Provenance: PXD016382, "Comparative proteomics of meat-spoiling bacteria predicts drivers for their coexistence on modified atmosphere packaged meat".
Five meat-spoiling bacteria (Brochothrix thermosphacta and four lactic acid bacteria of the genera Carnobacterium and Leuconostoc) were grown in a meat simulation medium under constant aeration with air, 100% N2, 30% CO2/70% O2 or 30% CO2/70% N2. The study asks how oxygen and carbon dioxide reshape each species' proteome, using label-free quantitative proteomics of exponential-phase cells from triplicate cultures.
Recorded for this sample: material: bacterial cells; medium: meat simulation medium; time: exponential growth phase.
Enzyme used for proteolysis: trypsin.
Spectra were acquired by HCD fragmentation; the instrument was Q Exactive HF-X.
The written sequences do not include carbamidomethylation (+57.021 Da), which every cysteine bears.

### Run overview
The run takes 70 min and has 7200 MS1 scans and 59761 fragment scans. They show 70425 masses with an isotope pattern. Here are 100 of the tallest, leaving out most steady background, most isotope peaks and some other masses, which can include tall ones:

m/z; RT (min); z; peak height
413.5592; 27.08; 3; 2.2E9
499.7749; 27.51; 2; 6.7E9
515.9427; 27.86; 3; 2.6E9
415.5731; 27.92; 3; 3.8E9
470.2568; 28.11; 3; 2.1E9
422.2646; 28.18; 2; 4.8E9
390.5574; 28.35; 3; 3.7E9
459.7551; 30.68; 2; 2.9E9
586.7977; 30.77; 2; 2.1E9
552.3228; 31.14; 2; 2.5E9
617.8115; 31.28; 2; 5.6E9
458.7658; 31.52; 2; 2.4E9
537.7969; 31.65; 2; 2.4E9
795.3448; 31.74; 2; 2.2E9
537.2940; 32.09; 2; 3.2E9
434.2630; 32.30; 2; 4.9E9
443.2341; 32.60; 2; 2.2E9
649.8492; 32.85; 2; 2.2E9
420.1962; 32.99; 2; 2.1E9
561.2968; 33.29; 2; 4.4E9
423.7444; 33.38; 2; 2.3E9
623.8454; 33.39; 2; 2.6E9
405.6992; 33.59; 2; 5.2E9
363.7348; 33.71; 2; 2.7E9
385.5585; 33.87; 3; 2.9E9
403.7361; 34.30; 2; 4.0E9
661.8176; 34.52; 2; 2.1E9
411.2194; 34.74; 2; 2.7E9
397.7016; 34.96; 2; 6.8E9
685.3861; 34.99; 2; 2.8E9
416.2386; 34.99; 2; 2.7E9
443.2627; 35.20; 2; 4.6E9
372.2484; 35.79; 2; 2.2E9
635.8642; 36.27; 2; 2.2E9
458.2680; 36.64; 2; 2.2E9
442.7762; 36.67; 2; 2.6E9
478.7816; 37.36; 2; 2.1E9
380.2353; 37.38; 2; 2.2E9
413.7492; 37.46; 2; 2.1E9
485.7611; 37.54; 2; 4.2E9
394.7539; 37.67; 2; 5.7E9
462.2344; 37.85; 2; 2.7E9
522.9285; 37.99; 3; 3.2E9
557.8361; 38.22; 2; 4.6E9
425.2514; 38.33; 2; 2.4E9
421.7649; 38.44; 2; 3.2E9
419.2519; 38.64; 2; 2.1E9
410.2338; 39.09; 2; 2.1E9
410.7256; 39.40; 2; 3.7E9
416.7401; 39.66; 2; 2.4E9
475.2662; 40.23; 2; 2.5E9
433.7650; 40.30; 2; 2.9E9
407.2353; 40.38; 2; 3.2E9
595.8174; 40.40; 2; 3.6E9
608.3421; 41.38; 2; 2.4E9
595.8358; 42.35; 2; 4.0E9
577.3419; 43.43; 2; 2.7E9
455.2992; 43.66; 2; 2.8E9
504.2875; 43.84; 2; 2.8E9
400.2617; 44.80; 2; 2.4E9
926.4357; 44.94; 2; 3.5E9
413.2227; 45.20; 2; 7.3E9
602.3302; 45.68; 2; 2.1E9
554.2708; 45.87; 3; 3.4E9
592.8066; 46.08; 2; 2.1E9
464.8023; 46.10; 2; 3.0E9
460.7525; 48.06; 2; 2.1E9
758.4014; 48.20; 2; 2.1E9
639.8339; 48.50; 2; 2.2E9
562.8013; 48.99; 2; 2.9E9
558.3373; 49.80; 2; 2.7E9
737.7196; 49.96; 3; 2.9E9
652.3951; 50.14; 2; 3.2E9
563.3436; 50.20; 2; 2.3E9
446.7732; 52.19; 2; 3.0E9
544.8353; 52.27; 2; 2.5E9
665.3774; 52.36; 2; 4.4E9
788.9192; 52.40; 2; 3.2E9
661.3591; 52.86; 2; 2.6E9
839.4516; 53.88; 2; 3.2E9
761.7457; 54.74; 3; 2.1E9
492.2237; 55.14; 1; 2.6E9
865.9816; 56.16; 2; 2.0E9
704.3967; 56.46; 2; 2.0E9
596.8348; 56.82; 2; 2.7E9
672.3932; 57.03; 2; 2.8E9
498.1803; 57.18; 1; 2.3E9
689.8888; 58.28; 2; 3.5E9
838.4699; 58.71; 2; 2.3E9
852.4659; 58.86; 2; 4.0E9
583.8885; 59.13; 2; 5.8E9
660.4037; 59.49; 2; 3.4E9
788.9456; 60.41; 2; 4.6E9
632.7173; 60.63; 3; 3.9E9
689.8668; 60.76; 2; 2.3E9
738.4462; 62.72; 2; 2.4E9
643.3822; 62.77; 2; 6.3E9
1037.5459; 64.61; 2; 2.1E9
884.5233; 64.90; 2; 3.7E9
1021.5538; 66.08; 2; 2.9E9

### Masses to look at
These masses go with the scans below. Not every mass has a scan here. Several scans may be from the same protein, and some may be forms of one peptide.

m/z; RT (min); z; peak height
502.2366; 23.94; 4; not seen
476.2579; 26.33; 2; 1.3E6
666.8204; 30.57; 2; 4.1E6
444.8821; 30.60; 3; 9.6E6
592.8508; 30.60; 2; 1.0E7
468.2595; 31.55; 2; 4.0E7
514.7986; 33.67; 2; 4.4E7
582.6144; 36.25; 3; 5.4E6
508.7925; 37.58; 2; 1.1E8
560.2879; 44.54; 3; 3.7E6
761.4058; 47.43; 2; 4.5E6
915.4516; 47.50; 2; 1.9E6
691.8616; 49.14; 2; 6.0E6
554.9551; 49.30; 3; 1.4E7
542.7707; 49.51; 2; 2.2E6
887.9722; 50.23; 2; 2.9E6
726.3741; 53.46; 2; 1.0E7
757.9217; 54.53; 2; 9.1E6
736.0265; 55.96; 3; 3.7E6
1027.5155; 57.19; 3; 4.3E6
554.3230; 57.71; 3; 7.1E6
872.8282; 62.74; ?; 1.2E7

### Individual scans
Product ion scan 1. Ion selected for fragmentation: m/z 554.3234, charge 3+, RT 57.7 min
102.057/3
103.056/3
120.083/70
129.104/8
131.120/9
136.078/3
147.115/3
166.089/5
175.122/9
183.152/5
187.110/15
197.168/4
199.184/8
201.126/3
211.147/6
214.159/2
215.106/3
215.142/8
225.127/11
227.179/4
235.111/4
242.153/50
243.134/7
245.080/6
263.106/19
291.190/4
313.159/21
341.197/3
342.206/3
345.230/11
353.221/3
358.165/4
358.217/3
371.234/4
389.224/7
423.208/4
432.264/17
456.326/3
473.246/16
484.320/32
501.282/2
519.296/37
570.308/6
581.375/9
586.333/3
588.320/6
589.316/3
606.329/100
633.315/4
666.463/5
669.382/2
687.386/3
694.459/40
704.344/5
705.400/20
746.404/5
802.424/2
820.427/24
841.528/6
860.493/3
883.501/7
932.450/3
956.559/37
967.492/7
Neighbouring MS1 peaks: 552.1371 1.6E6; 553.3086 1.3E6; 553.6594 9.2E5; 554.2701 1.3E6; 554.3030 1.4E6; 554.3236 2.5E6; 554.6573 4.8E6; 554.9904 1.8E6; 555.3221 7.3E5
Annotation: {"606.33": "y6", "120.08": "immonium F", "694.46": "b6", "956.56": "b8", "519.30": "y5", "484.32": "b4", "820.43": "y8", "705.40": "y7", "263.11": "int FD", "432.26": "y4", "473.25": "int PLFD", "187.11": "int VS", "345.23": "y3", "581.38": "b5", "175.12": "y1", "967.49": "y9", "211.15": "int LP", "588.32": "y6-H2O", "841.53": "b7", "666.46": "a6", "183.15": "int LP-CO", "291.19": "b5^2", "371.23": "b3", "235.11": "int FD-CO", "456.33": "a4", "102.06": "immonium E", "358.22": "int PLF", "687.39": "y7-H2O", "215.11": "int DV", "353.22": "b3-H2O", "501.28": "y5-H2O", "802.42": "y8-H2O"}
Proposed peptide: KLELPLFDVSSSGIR (near certain)
Protein: Probable nicotinate-nucleotide adenylyltransferase (nadD, A0A1D2LBH4)

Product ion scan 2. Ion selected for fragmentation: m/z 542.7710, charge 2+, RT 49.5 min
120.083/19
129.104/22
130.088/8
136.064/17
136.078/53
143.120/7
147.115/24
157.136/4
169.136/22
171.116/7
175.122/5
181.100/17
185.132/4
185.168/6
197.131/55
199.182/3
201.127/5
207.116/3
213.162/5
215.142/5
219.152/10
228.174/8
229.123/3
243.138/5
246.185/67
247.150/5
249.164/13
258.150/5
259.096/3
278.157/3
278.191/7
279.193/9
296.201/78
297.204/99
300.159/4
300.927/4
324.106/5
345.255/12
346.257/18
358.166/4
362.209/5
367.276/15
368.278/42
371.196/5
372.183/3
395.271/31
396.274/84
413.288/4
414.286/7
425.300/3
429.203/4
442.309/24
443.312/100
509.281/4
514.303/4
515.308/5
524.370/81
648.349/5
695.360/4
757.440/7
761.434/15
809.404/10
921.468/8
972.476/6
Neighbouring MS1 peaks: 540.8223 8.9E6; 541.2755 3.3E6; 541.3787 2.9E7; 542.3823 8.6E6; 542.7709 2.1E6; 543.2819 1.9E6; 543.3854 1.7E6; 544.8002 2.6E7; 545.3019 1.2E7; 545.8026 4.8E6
Annotation: {"136.08": "immonium Y", "147.12": "y1", "129.10": "y1-H2O", "761.43": "y6", "130.09": "y1-NH3", "921.47": "y7", "324.11": "b2", "648.35": "y5", "278.16": "y2"}
Proposed peptide: YCLEQLMK (very likely)
Protein: Tyrosine recombinase XerC (codV, A0A1D2LY77)

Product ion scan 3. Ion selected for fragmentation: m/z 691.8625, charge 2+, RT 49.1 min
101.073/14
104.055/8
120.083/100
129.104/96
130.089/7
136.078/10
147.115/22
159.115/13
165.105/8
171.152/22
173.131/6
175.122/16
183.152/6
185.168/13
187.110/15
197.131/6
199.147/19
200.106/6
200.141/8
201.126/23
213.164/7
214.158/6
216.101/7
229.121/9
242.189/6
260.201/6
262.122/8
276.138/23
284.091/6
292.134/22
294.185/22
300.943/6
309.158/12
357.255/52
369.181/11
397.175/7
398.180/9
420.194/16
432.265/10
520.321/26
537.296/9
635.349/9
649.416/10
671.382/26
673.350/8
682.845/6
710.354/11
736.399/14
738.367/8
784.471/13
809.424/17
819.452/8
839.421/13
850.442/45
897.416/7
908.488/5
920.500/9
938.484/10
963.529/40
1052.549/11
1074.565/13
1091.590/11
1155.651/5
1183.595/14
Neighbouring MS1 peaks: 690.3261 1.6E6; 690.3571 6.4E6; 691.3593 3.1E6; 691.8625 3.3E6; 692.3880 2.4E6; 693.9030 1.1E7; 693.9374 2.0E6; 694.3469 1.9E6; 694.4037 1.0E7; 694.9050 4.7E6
Annotation: {"120.08": "immonium F", "129.10": "y1-H2O", "357.26": "y3", "850.44": "y7", "963.53": "y8", "520.32": "y4", "147.12": "y1", "292.13": "b3", "420.19": "b4", "101.07": "immonium Q", "736.40": "y6", "1074.57": "y9-NH3", "1091.59": "y9", "136.08": "immonium Y", "635.35": "y5", "537.30": "y9-H2O^2", "130.09": "y1-NH3", "260.20": "y2", "242.19": "y2-H2O"}
Proposed peptide: SGFQLNTDYPIK (near certain)
Protein: Probable nicotinate-nucleotide adenylyltransferase (nadD, A0A1D2LBH4)

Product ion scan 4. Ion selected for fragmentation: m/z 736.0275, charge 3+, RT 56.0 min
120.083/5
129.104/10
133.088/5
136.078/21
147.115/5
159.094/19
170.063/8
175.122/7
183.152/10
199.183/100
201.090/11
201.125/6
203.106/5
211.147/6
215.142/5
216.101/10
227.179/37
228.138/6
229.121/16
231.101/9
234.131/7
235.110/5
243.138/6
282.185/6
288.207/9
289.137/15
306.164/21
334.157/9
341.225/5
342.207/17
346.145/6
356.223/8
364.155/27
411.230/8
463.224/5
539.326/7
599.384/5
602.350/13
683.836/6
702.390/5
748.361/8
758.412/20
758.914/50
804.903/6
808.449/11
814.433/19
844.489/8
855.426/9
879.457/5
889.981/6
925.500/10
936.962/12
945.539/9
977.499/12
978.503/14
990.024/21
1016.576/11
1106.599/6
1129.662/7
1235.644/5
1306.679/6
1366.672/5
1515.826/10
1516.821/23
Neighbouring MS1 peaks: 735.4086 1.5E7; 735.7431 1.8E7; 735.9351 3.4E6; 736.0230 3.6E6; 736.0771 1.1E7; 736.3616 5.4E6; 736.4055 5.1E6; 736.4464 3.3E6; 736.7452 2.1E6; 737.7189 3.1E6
Annotation: {"306.16": "a2", "136.08": "immonium Y", "159.09": "immonium W", "936.96": "y15^2", "855.43": "y14^2", "334.16": "b2", "288.21": "y2", "748.36": "y12^2", "175.12": "y1", "683.84": "y11^2", "804.90": "y13^2", "120.08": "immonium F", "1366.67": "y11"}
Proposed peptide: WFYTIEGLDDEKEYELR (very likely)
Protein: Lysis protein (CNY62_08110, A0A291BYU3)

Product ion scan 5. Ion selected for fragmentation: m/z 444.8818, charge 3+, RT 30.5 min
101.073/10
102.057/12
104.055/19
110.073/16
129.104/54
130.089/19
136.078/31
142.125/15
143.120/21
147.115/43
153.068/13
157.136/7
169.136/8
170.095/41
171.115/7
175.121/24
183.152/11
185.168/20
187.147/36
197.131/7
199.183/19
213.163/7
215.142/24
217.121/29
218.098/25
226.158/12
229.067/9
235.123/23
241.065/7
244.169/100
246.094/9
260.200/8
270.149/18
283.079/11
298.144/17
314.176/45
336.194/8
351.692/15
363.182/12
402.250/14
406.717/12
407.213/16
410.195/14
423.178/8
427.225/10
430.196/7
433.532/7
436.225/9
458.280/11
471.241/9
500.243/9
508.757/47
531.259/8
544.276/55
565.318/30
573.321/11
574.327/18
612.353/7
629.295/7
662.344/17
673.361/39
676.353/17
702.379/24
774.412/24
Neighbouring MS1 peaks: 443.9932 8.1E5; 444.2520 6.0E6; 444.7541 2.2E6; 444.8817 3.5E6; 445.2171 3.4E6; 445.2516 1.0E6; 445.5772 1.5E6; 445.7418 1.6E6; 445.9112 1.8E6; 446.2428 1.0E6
Annotation: {"544.28": "y9^2", "508.76": "y8^2", "136.08": "immonium Y", "565.32": "y4", "218.10": "a2", "702.38": "y5", "175.12": "y1", "104.06": "immonium M", "110.07": "immonium H", "407.21": "y6-NH3^2", "351.69": "y5^2", "402.25": "y3", "102.06": "immonium E", "101.07": "immonium Q", "500.24": "y8-NH3^2", "246.09": "b2", "229.07": "b2-NH3", "471.24": "y7-H2O^2"}
Proposed peptide: NMAGEQHYNLR (near certain)
Protein: DUF2479 domain-containing protein (CNY62_01455, A0A1D2L706)

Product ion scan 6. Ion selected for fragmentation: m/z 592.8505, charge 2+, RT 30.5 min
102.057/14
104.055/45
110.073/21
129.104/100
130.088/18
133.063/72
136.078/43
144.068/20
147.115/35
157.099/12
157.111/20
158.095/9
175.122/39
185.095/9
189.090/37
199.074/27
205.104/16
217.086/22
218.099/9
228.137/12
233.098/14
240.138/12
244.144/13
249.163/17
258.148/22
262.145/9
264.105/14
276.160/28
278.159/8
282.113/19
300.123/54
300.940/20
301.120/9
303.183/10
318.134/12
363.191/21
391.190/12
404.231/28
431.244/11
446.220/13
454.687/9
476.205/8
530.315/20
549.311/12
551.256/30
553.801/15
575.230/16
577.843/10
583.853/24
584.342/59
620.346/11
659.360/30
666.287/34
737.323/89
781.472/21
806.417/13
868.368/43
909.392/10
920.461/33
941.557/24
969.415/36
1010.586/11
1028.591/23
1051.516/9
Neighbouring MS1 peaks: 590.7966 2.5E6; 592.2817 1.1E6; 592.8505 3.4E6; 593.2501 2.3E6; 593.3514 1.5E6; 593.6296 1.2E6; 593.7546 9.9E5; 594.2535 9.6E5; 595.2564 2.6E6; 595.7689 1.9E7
Annotation: {"584.34": "p-NH3^2", "175.12": "y1", "404.23": "y4", "941.56": "y9", "1028.59": "y10", "781.47": "b7", "157.11": "y1-H2O", "102.06": "immonium E", "244.14": "b2", "1010.59": "b10", "303.18": "y3", "158.10": "y1-NH3"}
Proposed peptide: RSPVIVETGAR (very likely)
Protein: Probable septum site-determining protein MinC (minC, A0A291KD65)
Probably co-isolated: DTTMADGMSEK (2+), giving y1 147.12, b2 217.09, y2 276.16, b3 318.13, y3 363.19, y5 551.26, y6 666.29, y7 737.32, y8 868.37, y9 969.42

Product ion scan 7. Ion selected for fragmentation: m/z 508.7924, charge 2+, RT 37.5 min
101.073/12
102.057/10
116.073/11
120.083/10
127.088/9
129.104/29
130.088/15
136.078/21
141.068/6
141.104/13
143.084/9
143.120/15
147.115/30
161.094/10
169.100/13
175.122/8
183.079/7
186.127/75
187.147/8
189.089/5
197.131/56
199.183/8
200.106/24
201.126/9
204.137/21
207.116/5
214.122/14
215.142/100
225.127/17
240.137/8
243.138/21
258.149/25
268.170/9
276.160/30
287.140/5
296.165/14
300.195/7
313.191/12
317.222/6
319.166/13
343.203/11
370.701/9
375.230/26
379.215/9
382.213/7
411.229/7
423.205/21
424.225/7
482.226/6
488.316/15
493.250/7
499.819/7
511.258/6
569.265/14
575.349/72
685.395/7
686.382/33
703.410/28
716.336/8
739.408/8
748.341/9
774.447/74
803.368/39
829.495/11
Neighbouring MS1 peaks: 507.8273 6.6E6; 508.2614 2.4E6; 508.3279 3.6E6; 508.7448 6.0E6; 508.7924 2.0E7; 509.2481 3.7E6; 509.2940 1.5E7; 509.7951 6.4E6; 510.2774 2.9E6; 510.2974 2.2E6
Annotation: {"215.14": "a2", "774.45": "y7", "575.35": "y5", "686.38": "y6-NH3", "147.12": "y1", "276.16": "y2", "129.10": "y1-H2O", "703.41": "y6", "375.23": "y3", "258.15": "y2-H2O", "200.11": "int AQ", "243.14": "b2", "225.13": "b2-H2O", "130.09": "y1-NH3", "488.32": "y4", "296.17": "b3-H2O", "101.07": "immonium Q", "313.19": "int LAQ", "343.20": "y6-H2O^2", "102.06": "a1", "201.13": "int SL", "379.22": "y7-NH3^2", "685.40": "y6-H2O", "300.20": "int SLV", "424.23": "b4-H2O", "511.26": "b5-H2O", "287.14": "int AQS"}
Proposed peptide: ELAQSLVEK (near certain)
Protein: Osmotically inducible protein C (CNY62_09970, A0A1D2LZ74)
Probably co-isolated: NVSFSYDGK (2+), giving y2 204.14, b2 214.12, y3 319.17, y5 569.27, y6 716.34, y7 803.37

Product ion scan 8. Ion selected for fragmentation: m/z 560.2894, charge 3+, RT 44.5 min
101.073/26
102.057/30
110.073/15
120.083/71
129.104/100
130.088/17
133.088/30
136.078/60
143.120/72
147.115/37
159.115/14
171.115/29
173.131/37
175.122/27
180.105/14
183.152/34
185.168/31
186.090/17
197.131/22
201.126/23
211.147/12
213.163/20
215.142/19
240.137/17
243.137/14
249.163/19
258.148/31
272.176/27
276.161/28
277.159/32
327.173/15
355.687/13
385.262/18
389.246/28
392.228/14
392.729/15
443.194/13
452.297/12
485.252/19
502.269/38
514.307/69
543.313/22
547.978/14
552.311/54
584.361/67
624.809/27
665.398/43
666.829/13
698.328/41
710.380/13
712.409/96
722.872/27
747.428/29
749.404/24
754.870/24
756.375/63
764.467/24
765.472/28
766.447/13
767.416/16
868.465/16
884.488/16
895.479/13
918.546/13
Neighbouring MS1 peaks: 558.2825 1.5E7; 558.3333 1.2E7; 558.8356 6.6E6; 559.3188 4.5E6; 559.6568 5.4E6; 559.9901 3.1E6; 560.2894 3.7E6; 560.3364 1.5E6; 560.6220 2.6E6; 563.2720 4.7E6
Annotation: {"143.12": "a2", "120.08": "immonium F", "584.36": "y5", "136.08": "immonium Y", "698.33": "y11^2", "747.43": "y6", "171.12": "b2", "722.87": "y12-CH4SO^2", "175.12": "y1", "624.81": "y10^2", "101.07": "immonium Q", "754.87": "y12^2", "884.49": "y7", "110.07": "immonium H"}
Proposed peptide: AVIM(ox)GCFHYPAQLR (very likely)
Protein: Probable septum site-determining protein MinC (minC, A0A291KD65)

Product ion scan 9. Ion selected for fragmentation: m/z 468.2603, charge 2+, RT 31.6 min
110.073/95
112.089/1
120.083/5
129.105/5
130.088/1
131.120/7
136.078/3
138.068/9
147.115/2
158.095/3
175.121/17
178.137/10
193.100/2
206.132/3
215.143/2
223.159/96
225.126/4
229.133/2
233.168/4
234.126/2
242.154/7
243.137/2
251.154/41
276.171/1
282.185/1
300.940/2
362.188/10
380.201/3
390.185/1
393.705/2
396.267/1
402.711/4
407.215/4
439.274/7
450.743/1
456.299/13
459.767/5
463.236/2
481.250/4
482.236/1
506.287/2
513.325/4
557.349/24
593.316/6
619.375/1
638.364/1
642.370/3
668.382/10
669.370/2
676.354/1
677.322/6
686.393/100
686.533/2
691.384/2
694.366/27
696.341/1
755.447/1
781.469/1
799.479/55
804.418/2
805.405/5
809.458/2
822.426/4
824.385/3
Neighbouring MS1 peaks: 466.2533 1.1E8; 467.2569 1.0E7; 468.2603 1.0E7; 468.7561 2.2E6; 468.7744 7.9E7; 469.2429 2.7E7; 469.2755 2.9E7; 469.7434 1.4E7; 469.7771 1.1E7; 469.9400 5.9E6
Annotation: {"694.37": "y6", "175.12": "y1", "242.15": "b2", "593.32": "y5", "805.41": "y7-NH3", "822.43": "y7", "407.22": "y3", "225.13": "b2-NH3", "402.71": "y7-H2O^2", "158.10": "y1-NH3", "506.29": "y4", "804.42": "y7-H2O", "276.17": "y2", "676.35": "y6-H2O", "390.19": "y3-NH3", "112.09": "immonium R-NH3"}
Proposed peptide: IQTSVMTR (very likely)
Protein: Probable septum site-determining protein MinC (minC, A0A291KD65)
Probably co-isolated: HIETPLAR (2+), giving b2 251.15, b3 380.20, y4 456.30, b4 481.25, y5 557.35, y6 686.39, b6 691.38, y7 799.48

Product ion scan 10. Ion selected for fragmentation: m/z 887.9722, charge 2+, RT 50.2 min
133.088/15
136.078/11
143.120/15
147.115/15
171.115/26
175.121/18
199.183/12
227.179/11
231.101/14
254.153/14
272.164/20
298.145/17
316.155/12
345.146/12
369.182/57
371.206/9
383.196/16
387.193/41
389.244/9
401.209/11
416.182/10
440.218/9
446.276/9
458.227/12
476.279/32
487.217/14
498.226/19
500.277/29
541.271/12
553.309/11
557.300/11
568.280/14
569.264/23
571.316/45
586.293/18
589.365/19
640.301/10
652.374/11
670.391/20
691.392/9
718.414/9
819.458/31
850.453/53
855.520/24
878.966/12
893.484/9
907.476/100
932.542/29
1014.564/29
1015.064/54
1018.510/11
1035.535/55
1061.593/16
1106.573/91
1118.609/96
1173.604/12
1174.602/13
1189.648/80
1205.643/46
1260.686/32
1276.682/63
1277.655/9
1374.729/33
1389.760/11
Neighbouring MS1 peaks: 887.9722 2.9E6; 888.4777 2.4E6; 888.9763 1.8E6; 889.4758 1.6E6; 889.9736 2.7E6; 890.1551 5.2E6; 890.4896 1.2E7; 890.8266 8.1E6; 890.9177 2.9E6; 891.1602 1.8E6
Annotation: {"1118.61": "y10", "1189.65": "y11", "1374.73": "y13", "1260.69": "y12", "476.28": "y4", "819.46": "y7", "932.54": "y8", "171.12": "b2", "569.26": "b6-NH3", "272.16": "b3", "498.23": "b5-NH3", "589.37": "y5", "586.29": "b6", "1061.59": "y9", "383.20": "b4-H2O", "143.12": "a2", "147.12": "y1", "254.15": "b3-H2O", "568.28": "b6-H2O", "878.97": "p-H2O^2", "345.15": "int TEN", "401.21": "b4", "640.30": "b7-NH3", "416.18": "int ATEN", "718.41": "y6", "389.24": "y3"}
Proposed peptide: VATENAAGEITELSLEK (near certain)
Protein: Lysis protein (CNY62_08110, A0A291BYU3)

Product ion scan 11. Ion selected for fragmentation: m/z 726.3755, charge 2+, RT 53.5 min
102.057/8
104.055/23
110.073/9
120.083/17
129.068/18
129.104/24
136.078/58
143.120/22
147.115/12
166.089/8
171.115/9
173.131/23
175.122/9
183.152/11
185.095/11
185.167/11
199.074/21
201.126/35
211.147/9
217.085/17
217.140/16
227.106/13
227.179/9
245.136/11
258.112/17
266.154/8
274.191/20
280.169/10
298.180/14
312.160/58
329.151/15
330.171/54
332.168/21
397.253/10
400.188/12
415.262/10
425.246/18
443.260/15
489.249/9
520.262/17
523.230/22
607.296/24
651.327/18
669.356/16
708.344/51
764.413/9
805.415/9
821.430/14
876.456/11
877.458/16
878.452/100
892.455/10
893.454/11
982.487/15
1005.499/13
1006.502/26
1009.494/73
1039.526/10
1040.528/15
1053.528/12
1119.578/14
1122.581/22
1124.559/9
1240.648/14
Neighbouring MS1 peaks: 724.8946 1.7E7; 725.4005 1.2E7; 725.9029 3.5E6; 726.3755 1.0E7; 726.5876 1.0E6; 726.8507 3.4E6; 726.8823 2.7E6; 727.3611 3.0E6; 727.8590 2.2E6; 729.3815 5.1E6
Annotation: {"878.45": "y9", "1009.49": "y10", "312.16": "b3-H2O", "330.17": "b3", "708.34": "y7", "201.13": "int SL", "129.10": "y1-H2O", "607.30": "y6", "104.06": "immonium M", "173.13": "int SL-CO", "1122.58": "y11", "143.12": "int GI-CO", "199.07": "b2-H2O", "425.25": "b4-H2O", "217.09": "b2", "520.26": "y5", "217.14": "int LM-CO", "443.26": "b4", "821.43": "y8", "147.12": "y1", "245.14": "int LM", "415.26": "a4", "171.12": "int GI", "227.18": "int LL", "102.06": "a1"}
Proposed peptide: ESLLMGITSGGMQK (near certain)
Protein: DUF2479 domain-containing protein (CNY62_01455, A0A1D2L706)

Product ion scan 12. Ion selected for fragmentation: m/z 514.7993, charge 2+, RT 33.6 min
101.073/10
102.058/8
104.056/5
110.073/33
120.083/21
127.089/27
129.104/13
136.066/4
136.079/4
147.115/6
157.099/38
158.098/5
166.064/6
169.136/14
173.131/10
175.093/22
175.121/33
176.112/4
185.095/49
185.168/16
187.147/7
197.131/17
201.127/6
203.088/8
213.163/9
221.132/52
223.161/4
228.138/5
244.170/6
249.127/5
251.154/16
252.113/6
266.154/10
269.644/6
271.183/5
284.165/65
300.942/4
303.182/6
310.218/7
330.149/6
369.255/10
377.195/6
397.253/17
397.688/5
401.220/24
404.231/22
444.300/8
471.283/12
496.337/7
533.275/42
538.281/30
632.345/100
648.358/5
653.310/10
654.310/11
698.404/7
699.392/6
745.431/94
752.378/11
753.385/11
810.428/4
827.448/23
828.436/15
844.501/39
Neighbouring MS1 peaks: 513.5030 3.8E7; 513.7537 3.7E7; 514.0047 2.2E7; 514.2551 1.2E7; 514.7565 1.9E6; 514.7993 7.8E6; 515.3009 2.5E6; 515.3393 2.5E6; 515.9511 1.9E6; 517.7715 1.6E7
Relative to scan 6, the neutral mass is about 156.10 Da lighter. Shared peaks include scan 6's y1, y3 and y4.
Annotation: {"632.35": "y6", "745.43": "y7", "284.17": "b3", "185.10": "b2", "533.28": "y5", "844.50": "y8", "157.10": "a2", "175.12": "y1", "404.23": "y4", "197.13": "int PV", "397.25": "b4", "185.17": "int VI-CO", "169.14": "int PV-CO", "471.28": "y9^2", "369.26": "a4", "266.15": "b3-H2O", "213.16": "int VI", "310.22": "int PVI", "303.18": "y3"}
Proposed peptide: SPVIVETGAR (near certain)
Protein: Probable septum site-determining protein MinC (minC, A0A291KD65)
Probably co-isolated: TFLHNQGGDETVVDHPER (4+), giving b2 249.13, y3 401.22, y4 538.28, y5 653.31, y6 752.38

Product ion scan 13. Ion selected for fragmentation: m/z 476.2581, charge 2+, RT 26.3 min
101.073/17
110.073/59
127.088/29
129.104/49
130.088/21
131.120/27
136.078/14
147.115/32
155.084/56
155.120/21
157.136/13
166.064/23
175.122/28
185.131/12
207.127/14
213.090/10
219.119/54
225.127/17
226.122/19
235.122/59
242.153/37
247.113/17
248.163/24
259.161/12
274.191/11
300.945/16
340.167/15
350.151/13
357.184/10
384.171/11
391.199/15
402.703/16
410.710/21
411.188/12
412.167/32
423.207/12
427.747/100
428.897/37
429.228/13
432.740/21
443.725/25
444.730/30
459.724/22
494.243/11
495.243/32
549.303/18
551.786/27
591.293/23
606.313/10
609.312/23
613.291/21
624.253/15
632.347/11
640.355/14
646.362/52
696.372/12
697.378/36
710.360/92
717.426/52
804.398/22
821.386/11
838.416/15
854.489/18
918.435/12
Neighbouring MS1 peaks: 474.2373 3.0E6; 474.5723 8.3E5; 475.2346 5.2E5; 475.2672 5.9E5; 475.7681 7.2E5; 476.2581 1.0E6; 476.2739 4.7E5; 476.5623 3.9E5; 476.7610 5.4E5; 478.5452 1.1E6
Compared with scan 9, the neutral mass is about 16.00 Da heavier. Shared peaks include that scan's b2 and y1. Moved by the same mass: scan 9's y3 to 423.21, y5 to 609.31, y6 to 710.36, y7 to 838.42.
Annotation: {"710.36": "y6", "646.36": "y6-CH4SO", "242.15": "b2", "175.12": "y1", "609.31": "y5", "591.29": "y5-H2O", "410.71": "y7-H2O^2", "101.07": "immonium Q", "225.13": "b2-NH3", "838.42": "y7", "423.21": "y3", "821.39": "y7-NH3"}
Proposed peptide: IQTSVM(ox)TR (near certain)
Protein: Probable septum site-determining protein MinC (minC, A0A291KD65)

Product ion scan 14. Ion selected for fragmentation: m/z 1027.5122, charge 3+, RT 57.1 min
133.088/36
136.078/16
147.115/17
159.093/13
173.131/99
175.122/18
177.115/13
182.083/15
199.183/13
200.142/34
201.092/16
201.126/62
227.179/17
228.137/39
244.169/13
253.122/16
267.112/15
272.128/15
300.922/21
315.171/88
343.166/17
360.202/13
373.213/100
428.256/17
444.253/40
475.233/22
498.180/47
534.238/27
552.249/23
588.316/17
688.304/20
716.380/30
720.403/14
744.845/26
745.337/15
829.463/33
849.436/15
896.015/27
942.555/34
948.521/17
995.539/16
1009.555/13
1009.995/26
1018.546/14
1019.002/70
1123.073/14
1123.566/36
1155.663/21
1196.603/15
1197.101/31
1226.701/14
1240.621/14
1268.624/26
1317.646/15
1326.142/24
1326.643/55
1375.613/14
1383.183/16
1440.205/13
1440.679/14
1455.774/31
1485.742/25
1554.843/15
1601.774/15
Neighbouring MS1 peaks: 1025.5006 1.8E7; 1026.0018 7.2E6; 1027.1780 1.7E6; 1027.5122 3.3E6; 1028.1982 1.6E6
Annotation: {"373.21": "y3", "173.13": "a2", "315.17": "b3", "201.13": "b2", "1326.64": "y24^2", "444.25": "y4", "1123.57": "y20^2", "1197.10": "y21^2", "948.52": "y8", "343.17": "int NLD", "428.26": "b4", "147.12": "y1", "136.08": "immonium Y", "1383.18": "y25^2", "720.40": "y6", "1440.21": "y26^2", "159.09": "immonium W"}
Proposed peptide: SLNLDGSFGSWTVHNSQSN(deam)VVEYLAPEK isolated at M+1 (long shot) / SLNLDGSFGSWTVHN(deam)SQSNVVEYLAPEK isolated at M+1 (long shot) / SLNLDGSFGSWTVHNSQSNVVEYLAPEK isolated at M+2 (long shot) / SLNLDGSFGSWTVHNSQ(deam)SNVVEYLAPEK isolated at M+1 (long shot)
The extra dalton could be deamidation or an isotope peak.
Protein: DUF2479 domain-containing protein (CNY62_01455, A0A1D2L706)

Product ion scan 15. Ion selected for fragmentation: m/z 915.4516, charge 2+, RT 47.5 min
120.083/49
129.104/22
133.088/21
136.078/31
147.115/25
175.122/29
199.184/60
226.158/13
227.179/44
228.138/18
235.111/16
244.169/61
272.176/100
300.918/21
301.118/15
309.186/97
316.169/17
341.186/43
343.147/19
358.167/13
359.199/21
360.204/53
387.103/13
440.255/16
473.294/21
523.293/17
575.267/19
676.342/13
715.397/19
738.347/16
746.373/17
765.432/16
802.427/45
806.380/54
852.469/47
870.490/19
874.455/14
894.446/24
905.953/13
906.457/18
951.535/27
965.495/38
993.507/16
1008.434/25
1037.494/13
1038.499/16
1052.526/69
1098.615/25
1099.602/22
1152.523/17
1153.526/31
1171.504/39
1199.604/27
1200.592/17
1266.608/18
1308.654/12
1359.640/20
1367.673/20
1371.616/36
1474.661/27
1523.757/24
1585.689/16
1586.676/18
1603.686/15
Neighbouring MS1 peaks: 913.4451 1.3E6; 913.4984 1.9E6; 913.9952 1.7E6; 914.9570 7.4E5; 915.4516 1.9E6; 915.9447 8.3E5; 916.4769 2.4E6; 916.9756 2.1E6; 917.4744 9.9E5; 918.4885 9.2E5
Annotation: {"806.38": "y7", "120.08": "immonium F", "341.19": "b4-H2O", "1171.50": "y10", "1371.62": "y12", "136.08": "immonium Y", "147.12": "y1", "1008.43": "y9", "129.10": "y1-H2O", "359.20": "b4", "906.46": "p-H2O^2 13C", "440.26": "b5-H2O", "905.95": "p-H2O^2"}
Proposed peptide: VSATVSLYSDPEDNGFK isolated at M+1 (very likely)
Protein: Osmotically inducible protein C (CNY62_09970, A0A1D2LZ74)

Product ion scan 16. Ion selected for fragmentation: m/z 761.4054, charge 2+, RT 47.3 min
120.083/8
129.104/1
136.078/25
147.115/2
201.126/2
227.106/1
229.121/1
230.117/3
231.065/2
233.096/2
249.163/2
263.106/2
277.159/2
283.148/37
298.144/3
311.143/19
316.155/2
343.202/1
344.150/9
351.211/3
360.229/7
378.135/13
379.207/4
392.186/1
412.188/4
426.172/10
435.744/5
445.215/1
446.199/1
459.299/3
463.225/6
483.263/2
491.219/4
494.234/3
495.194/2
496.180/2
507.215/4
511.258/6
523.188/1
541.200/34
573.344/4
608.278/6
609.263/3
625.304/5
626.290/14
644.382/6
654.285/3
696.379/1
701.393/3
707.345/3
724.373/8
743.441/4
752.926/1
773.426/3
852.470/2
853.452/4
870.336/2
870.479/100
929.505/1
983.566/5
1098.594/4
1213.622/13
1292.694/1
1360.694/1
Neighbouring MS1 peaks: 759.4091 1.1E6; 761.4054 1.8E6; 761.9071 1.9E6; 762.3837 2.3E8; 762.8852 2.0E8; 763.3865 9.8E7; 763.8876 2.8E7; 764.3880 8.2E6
Annotation: {"136.08": "immonium Y", "494.23": "b4", "230.12": "b2", "701.39": "y7", "147.12": "y1", "201.13": "y2-NH3", "929.51": "y9", "1292.69": "y12", "129.10": "y1-H2O"}
Proposed peptide: TQTYVDIPLSGEAK (very likely)
Protein: DUF2479 domain-containing protein (CNY62_01455, A0A1D2L706)
Probably co-isolated: YFDDIPEANVNVK (2+), giving b2 311.14, y3 360.23, b3 426.17, y4 459.30, b4 541.20, y5 573.34, y6 644.38, b5 654.29, y7 773.43, y8 870.48, y9 983.57, y10 1098.59, y11 1213.62, y12 1360.69

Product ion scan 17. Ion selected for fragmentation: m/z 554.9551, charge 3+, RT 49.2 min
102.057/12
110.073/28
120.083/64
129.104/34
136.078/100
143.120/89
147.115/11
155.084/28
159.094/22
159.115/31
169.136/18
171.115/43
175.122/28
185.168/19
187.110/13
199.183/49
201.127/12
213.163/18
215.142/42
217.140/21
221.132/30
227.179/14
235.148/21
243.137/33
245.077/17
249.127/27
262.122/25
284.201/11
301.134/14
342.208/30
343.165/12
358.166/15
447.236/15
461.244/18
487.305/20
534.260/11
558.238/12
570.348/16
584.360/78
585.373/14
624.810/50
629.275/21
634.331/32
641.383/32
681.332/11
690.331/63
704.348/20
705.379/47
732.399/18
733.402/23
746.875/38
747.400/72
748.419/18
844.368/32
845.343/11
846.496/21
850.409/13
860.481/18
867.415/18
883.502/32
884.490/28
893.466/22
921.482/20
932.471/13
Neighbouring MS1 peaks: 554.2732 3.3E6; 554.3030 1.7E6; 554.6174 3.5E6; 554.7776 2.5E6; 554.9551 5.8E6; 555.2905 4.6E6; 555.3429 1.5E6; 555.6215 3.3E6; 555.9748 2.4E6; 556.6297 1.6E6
Compared with scan 8, the neutral mass is about 16.00 Da lighter. Recurring here: that scan's b2, y1, y5, y7 and y10^2. Shifted by that mass, divided by the ion's charge: that scan's y11^2 to 690.33, y12^2 to 746.88.
Annotation: {"136.08": "immonium Y", "143.12": "a2", "584.36": "y5", "120.08": "immonium F", "690.33": "y11^2", "624.81": "y10^2", "171.12": "b2", "746.88": "y12^2", "110.07": "immonium H", "884.49": "y7", "175.12": "y1", "487.31": "y4", "284.20": "b3"}
Proposed peptide: AVIMGCFHYPAQLR (near certain)
Protein: Probable septum site-determining protein MinC (minC, A0A291KD65)

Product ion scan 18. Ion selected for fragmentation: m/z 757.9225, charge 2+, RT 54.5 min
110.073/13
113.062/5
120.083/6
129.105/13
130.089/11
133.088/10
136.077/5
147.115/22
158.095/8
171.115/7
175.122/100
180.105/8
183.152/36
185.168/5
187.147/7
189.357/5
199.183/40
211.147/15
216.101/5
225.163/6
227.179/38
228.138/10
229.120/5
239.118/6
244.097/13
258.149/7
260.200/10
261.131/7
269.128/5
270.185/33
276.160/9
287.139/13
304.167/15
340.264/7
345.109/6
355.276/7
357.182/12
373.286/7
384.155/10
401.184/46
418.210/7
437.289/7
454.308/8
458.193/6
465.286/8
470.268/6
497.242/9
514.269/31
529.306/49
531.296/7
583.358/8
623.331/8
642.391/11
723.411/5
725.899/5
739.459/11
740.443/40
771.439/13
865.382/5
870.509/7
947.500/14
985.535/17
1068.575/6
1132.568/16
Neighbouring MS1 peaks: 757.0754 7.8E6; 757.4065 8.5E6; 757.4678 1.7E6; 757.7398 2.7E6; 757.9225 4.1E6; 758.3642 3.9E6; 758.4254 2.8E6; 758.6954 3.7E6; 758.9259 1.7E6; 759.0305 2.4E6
Annotation: {"529.31": "y5", "270.19": "b3", "147.12": "y1", "985.54": "y9", "1132.57": "y10", "771.44": "y7", "129.11": "y1-H2O", "642.39": "y6", "130.09": "y1-NH3", "276.16": "y2", "623.33": "y11^2", "870.51": "y8", "171.12": "b2", "258.15": "y2-H2O", "1068.58": "y10-CH4SO"}
Proposed peptide: LGVIM(ox)DVELPGVEK (near certain)
Protein: Osmotically inducible protein C (CNY62_09970, A0A1D2LZ74)

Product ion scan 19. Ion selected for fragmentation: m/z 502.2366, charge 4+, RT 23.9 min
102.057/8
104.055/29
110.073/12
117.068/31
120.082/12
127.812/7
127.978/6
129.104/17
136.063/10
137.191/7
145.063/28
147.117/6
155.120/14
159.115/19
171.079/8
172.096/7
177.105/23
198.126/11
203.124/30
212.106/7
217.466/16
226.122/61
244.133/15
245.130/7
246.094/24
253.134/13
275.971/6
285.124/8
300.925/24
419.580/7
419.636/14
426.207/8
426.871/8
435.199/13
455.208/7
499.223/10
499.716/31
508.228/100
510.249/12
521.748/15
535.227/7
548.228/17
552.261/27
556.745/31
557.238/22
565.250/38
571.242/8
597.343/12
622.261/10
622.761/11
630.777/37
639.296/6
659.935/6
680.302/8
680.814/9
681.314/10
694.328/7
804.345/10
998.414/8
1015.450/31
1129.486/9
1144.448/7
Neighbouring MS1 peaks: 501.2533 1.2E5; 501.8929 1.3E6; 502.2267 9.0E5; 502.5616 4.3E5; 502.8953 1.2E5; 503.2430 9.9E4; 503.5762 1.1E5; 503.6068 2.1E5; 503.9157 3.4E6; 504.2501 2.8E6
Annotation: nothing assigned
Proposed peptide: unknown

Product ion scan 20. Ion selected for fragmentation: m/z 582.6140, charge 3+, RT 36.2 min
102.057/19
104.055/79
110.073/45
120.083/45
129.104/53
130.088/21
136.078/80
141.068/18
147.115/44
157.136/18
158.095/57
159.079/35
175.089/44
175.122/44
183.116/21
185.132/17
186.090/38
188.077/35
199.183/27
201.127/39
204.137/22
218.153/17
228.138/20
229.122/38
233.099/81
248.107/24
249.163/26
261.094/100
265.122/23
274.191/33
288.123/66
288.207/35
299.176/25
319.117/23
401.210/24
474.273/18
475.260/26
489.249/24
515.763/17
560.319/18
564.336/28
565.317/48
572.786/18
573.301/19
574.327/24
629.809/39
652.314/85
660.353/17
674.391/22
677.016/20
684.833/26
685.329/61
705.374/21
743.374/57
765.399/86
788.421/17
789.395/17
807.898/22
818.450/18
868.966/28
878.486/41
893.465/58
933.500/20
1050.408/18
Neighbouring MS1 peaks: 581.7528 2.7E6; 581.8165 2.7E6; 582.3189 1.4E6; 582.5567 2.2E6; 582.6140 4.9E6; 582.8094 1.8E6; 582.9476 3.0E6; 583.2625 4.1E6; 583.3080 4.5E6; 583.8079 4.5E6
Annotation: {"261.09": "b2", "233.10": "a2", "104.06": "immonium M", "685.33": "y13-NH3^2", "893.47": "y8", "743.37": "y14^2", "158.10": "y1-NH3", "120.08": "immonium F", "110.07": "immonium H", "175.12": "y1", "629.81": "y12^2", "684.83": "y13-H2O^2", "807.90": "y15^2", "102.06": "immonium E", "474.27": "y4", "572.79": "y11^2", "515.76": "y9^2"}
Proposed peptide: MEVQNGGHGTNFGIER (very likely)
Protein: DUF2479 domain-containing protein (CNY62_01455, A0A1D2L706)
Probably co-isolated: TGEILYQGER (2+), giving b2 159.08, b3 288.12, b4 401.21, y4 489.25, y5 652.31, y6 765.40, y7 878.49

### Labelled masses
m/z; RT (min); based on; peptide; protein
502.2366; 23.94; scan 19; not assigned; -
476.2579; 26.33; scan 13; IQTSVM(ox)TR; minC
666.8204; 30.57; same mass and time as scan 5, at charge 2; NMAGEQHYNLR; DUF2479 domain-containing protein (A0A1D2L706)
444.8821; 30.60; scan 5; NMAGEQHYNLR; DUF2479 domain-containing protein (A0A1D2L706)
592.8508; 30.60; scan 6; RSPVIVETGAR; minC
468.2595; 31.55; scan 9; IQTSVMTR; minC
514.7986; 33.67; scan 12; SPVIVETGAR; minC
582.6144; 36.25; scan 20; MEVQNGGHGTNFGIER; DUF2479 domain-containing protein (A0A1D2L706)
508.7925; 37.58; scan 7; ELAQSLVEK; Osmotically inducible protein C (A0A1D2LZ74)
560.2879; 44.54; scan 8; AVIM(ox)GCFHYPAQLR; minC
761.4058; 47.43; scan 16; TQTYVDIPLSGEAK; DUF2479 domain-containing protein (A0A1D2L706)
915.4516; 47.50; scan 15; VSATVSLYSDPEDNGFK isolated at M+1; Osmotically inducible protein C (A0A1D2LZ74)
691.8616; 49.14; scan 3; SGFQLNTDYPIK; nadD
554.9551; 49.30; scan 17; AVIMGCFHYPAQLR; minC
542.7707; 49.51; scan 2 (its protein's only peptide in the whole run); YCLEQLMK; codV (rests on one peptide)
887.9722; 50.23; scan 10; VATENAAGEITELSLEK; Lysis protein (A0A291BYU3)
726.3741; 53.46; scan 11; ESLLMGITSGGMQK; DUF2479 domain-containing protein (A0A1D2L706)
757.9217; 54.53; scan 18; LGVIM(ox)DVELPGVEK; Osmotically inducible protein C (A0A1D2LZ74)
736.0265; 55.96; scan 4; WFYTIEGLDDEKEYELR; Lysis protein (A0A291BYU3)
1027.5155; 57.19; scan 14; SLNLDGSFGSWTVHNSQSN(deam)VVEYLAPEK isolated at M+1 (uncertain); DUF2479 domain-containing protein (A0A1D2L706)
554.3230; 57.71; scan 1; KLELPLFDVSSSGIR; nadD
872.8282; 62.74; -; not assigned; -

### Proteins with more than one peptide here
- Scans 1 and 3: 2 peptides of Probable nicotinate-nucleotide adenylyltransferase (nadD, A0A1D2LBH4). These scans cover residues 135-161 of its 190 residues.
- Scans 4 and 10: 2 peptides of Lysis protein (CNY62_08110, A0A291BYU3). These scans cover residues 97-113 and 158-174 of its 210 residues.
- Scans 5, 11, 14, 16 and 20: 5 peptides of DUF2479 domain-containing protein (CNY62_01455, A0A1D2L706). These scans cover residues 274-289, 461-474, 557-567, 585-612 and 695-708 of its 797 residues.
- Scans 6, 8, 9, 12, 13 and 17: 4 peptides of Probable septum site-determining protein MinC (minC, A0A291KD65). These scans cover residues 51-61, 86-93 and 162-175 of its 228 residues.
- Scans 7, 15 and 18: 3 peptides of Osmotically inducible protein C (CNY62_09970, A0A1D2LZ74). These scans cover residues 77-116 of its 140 residues.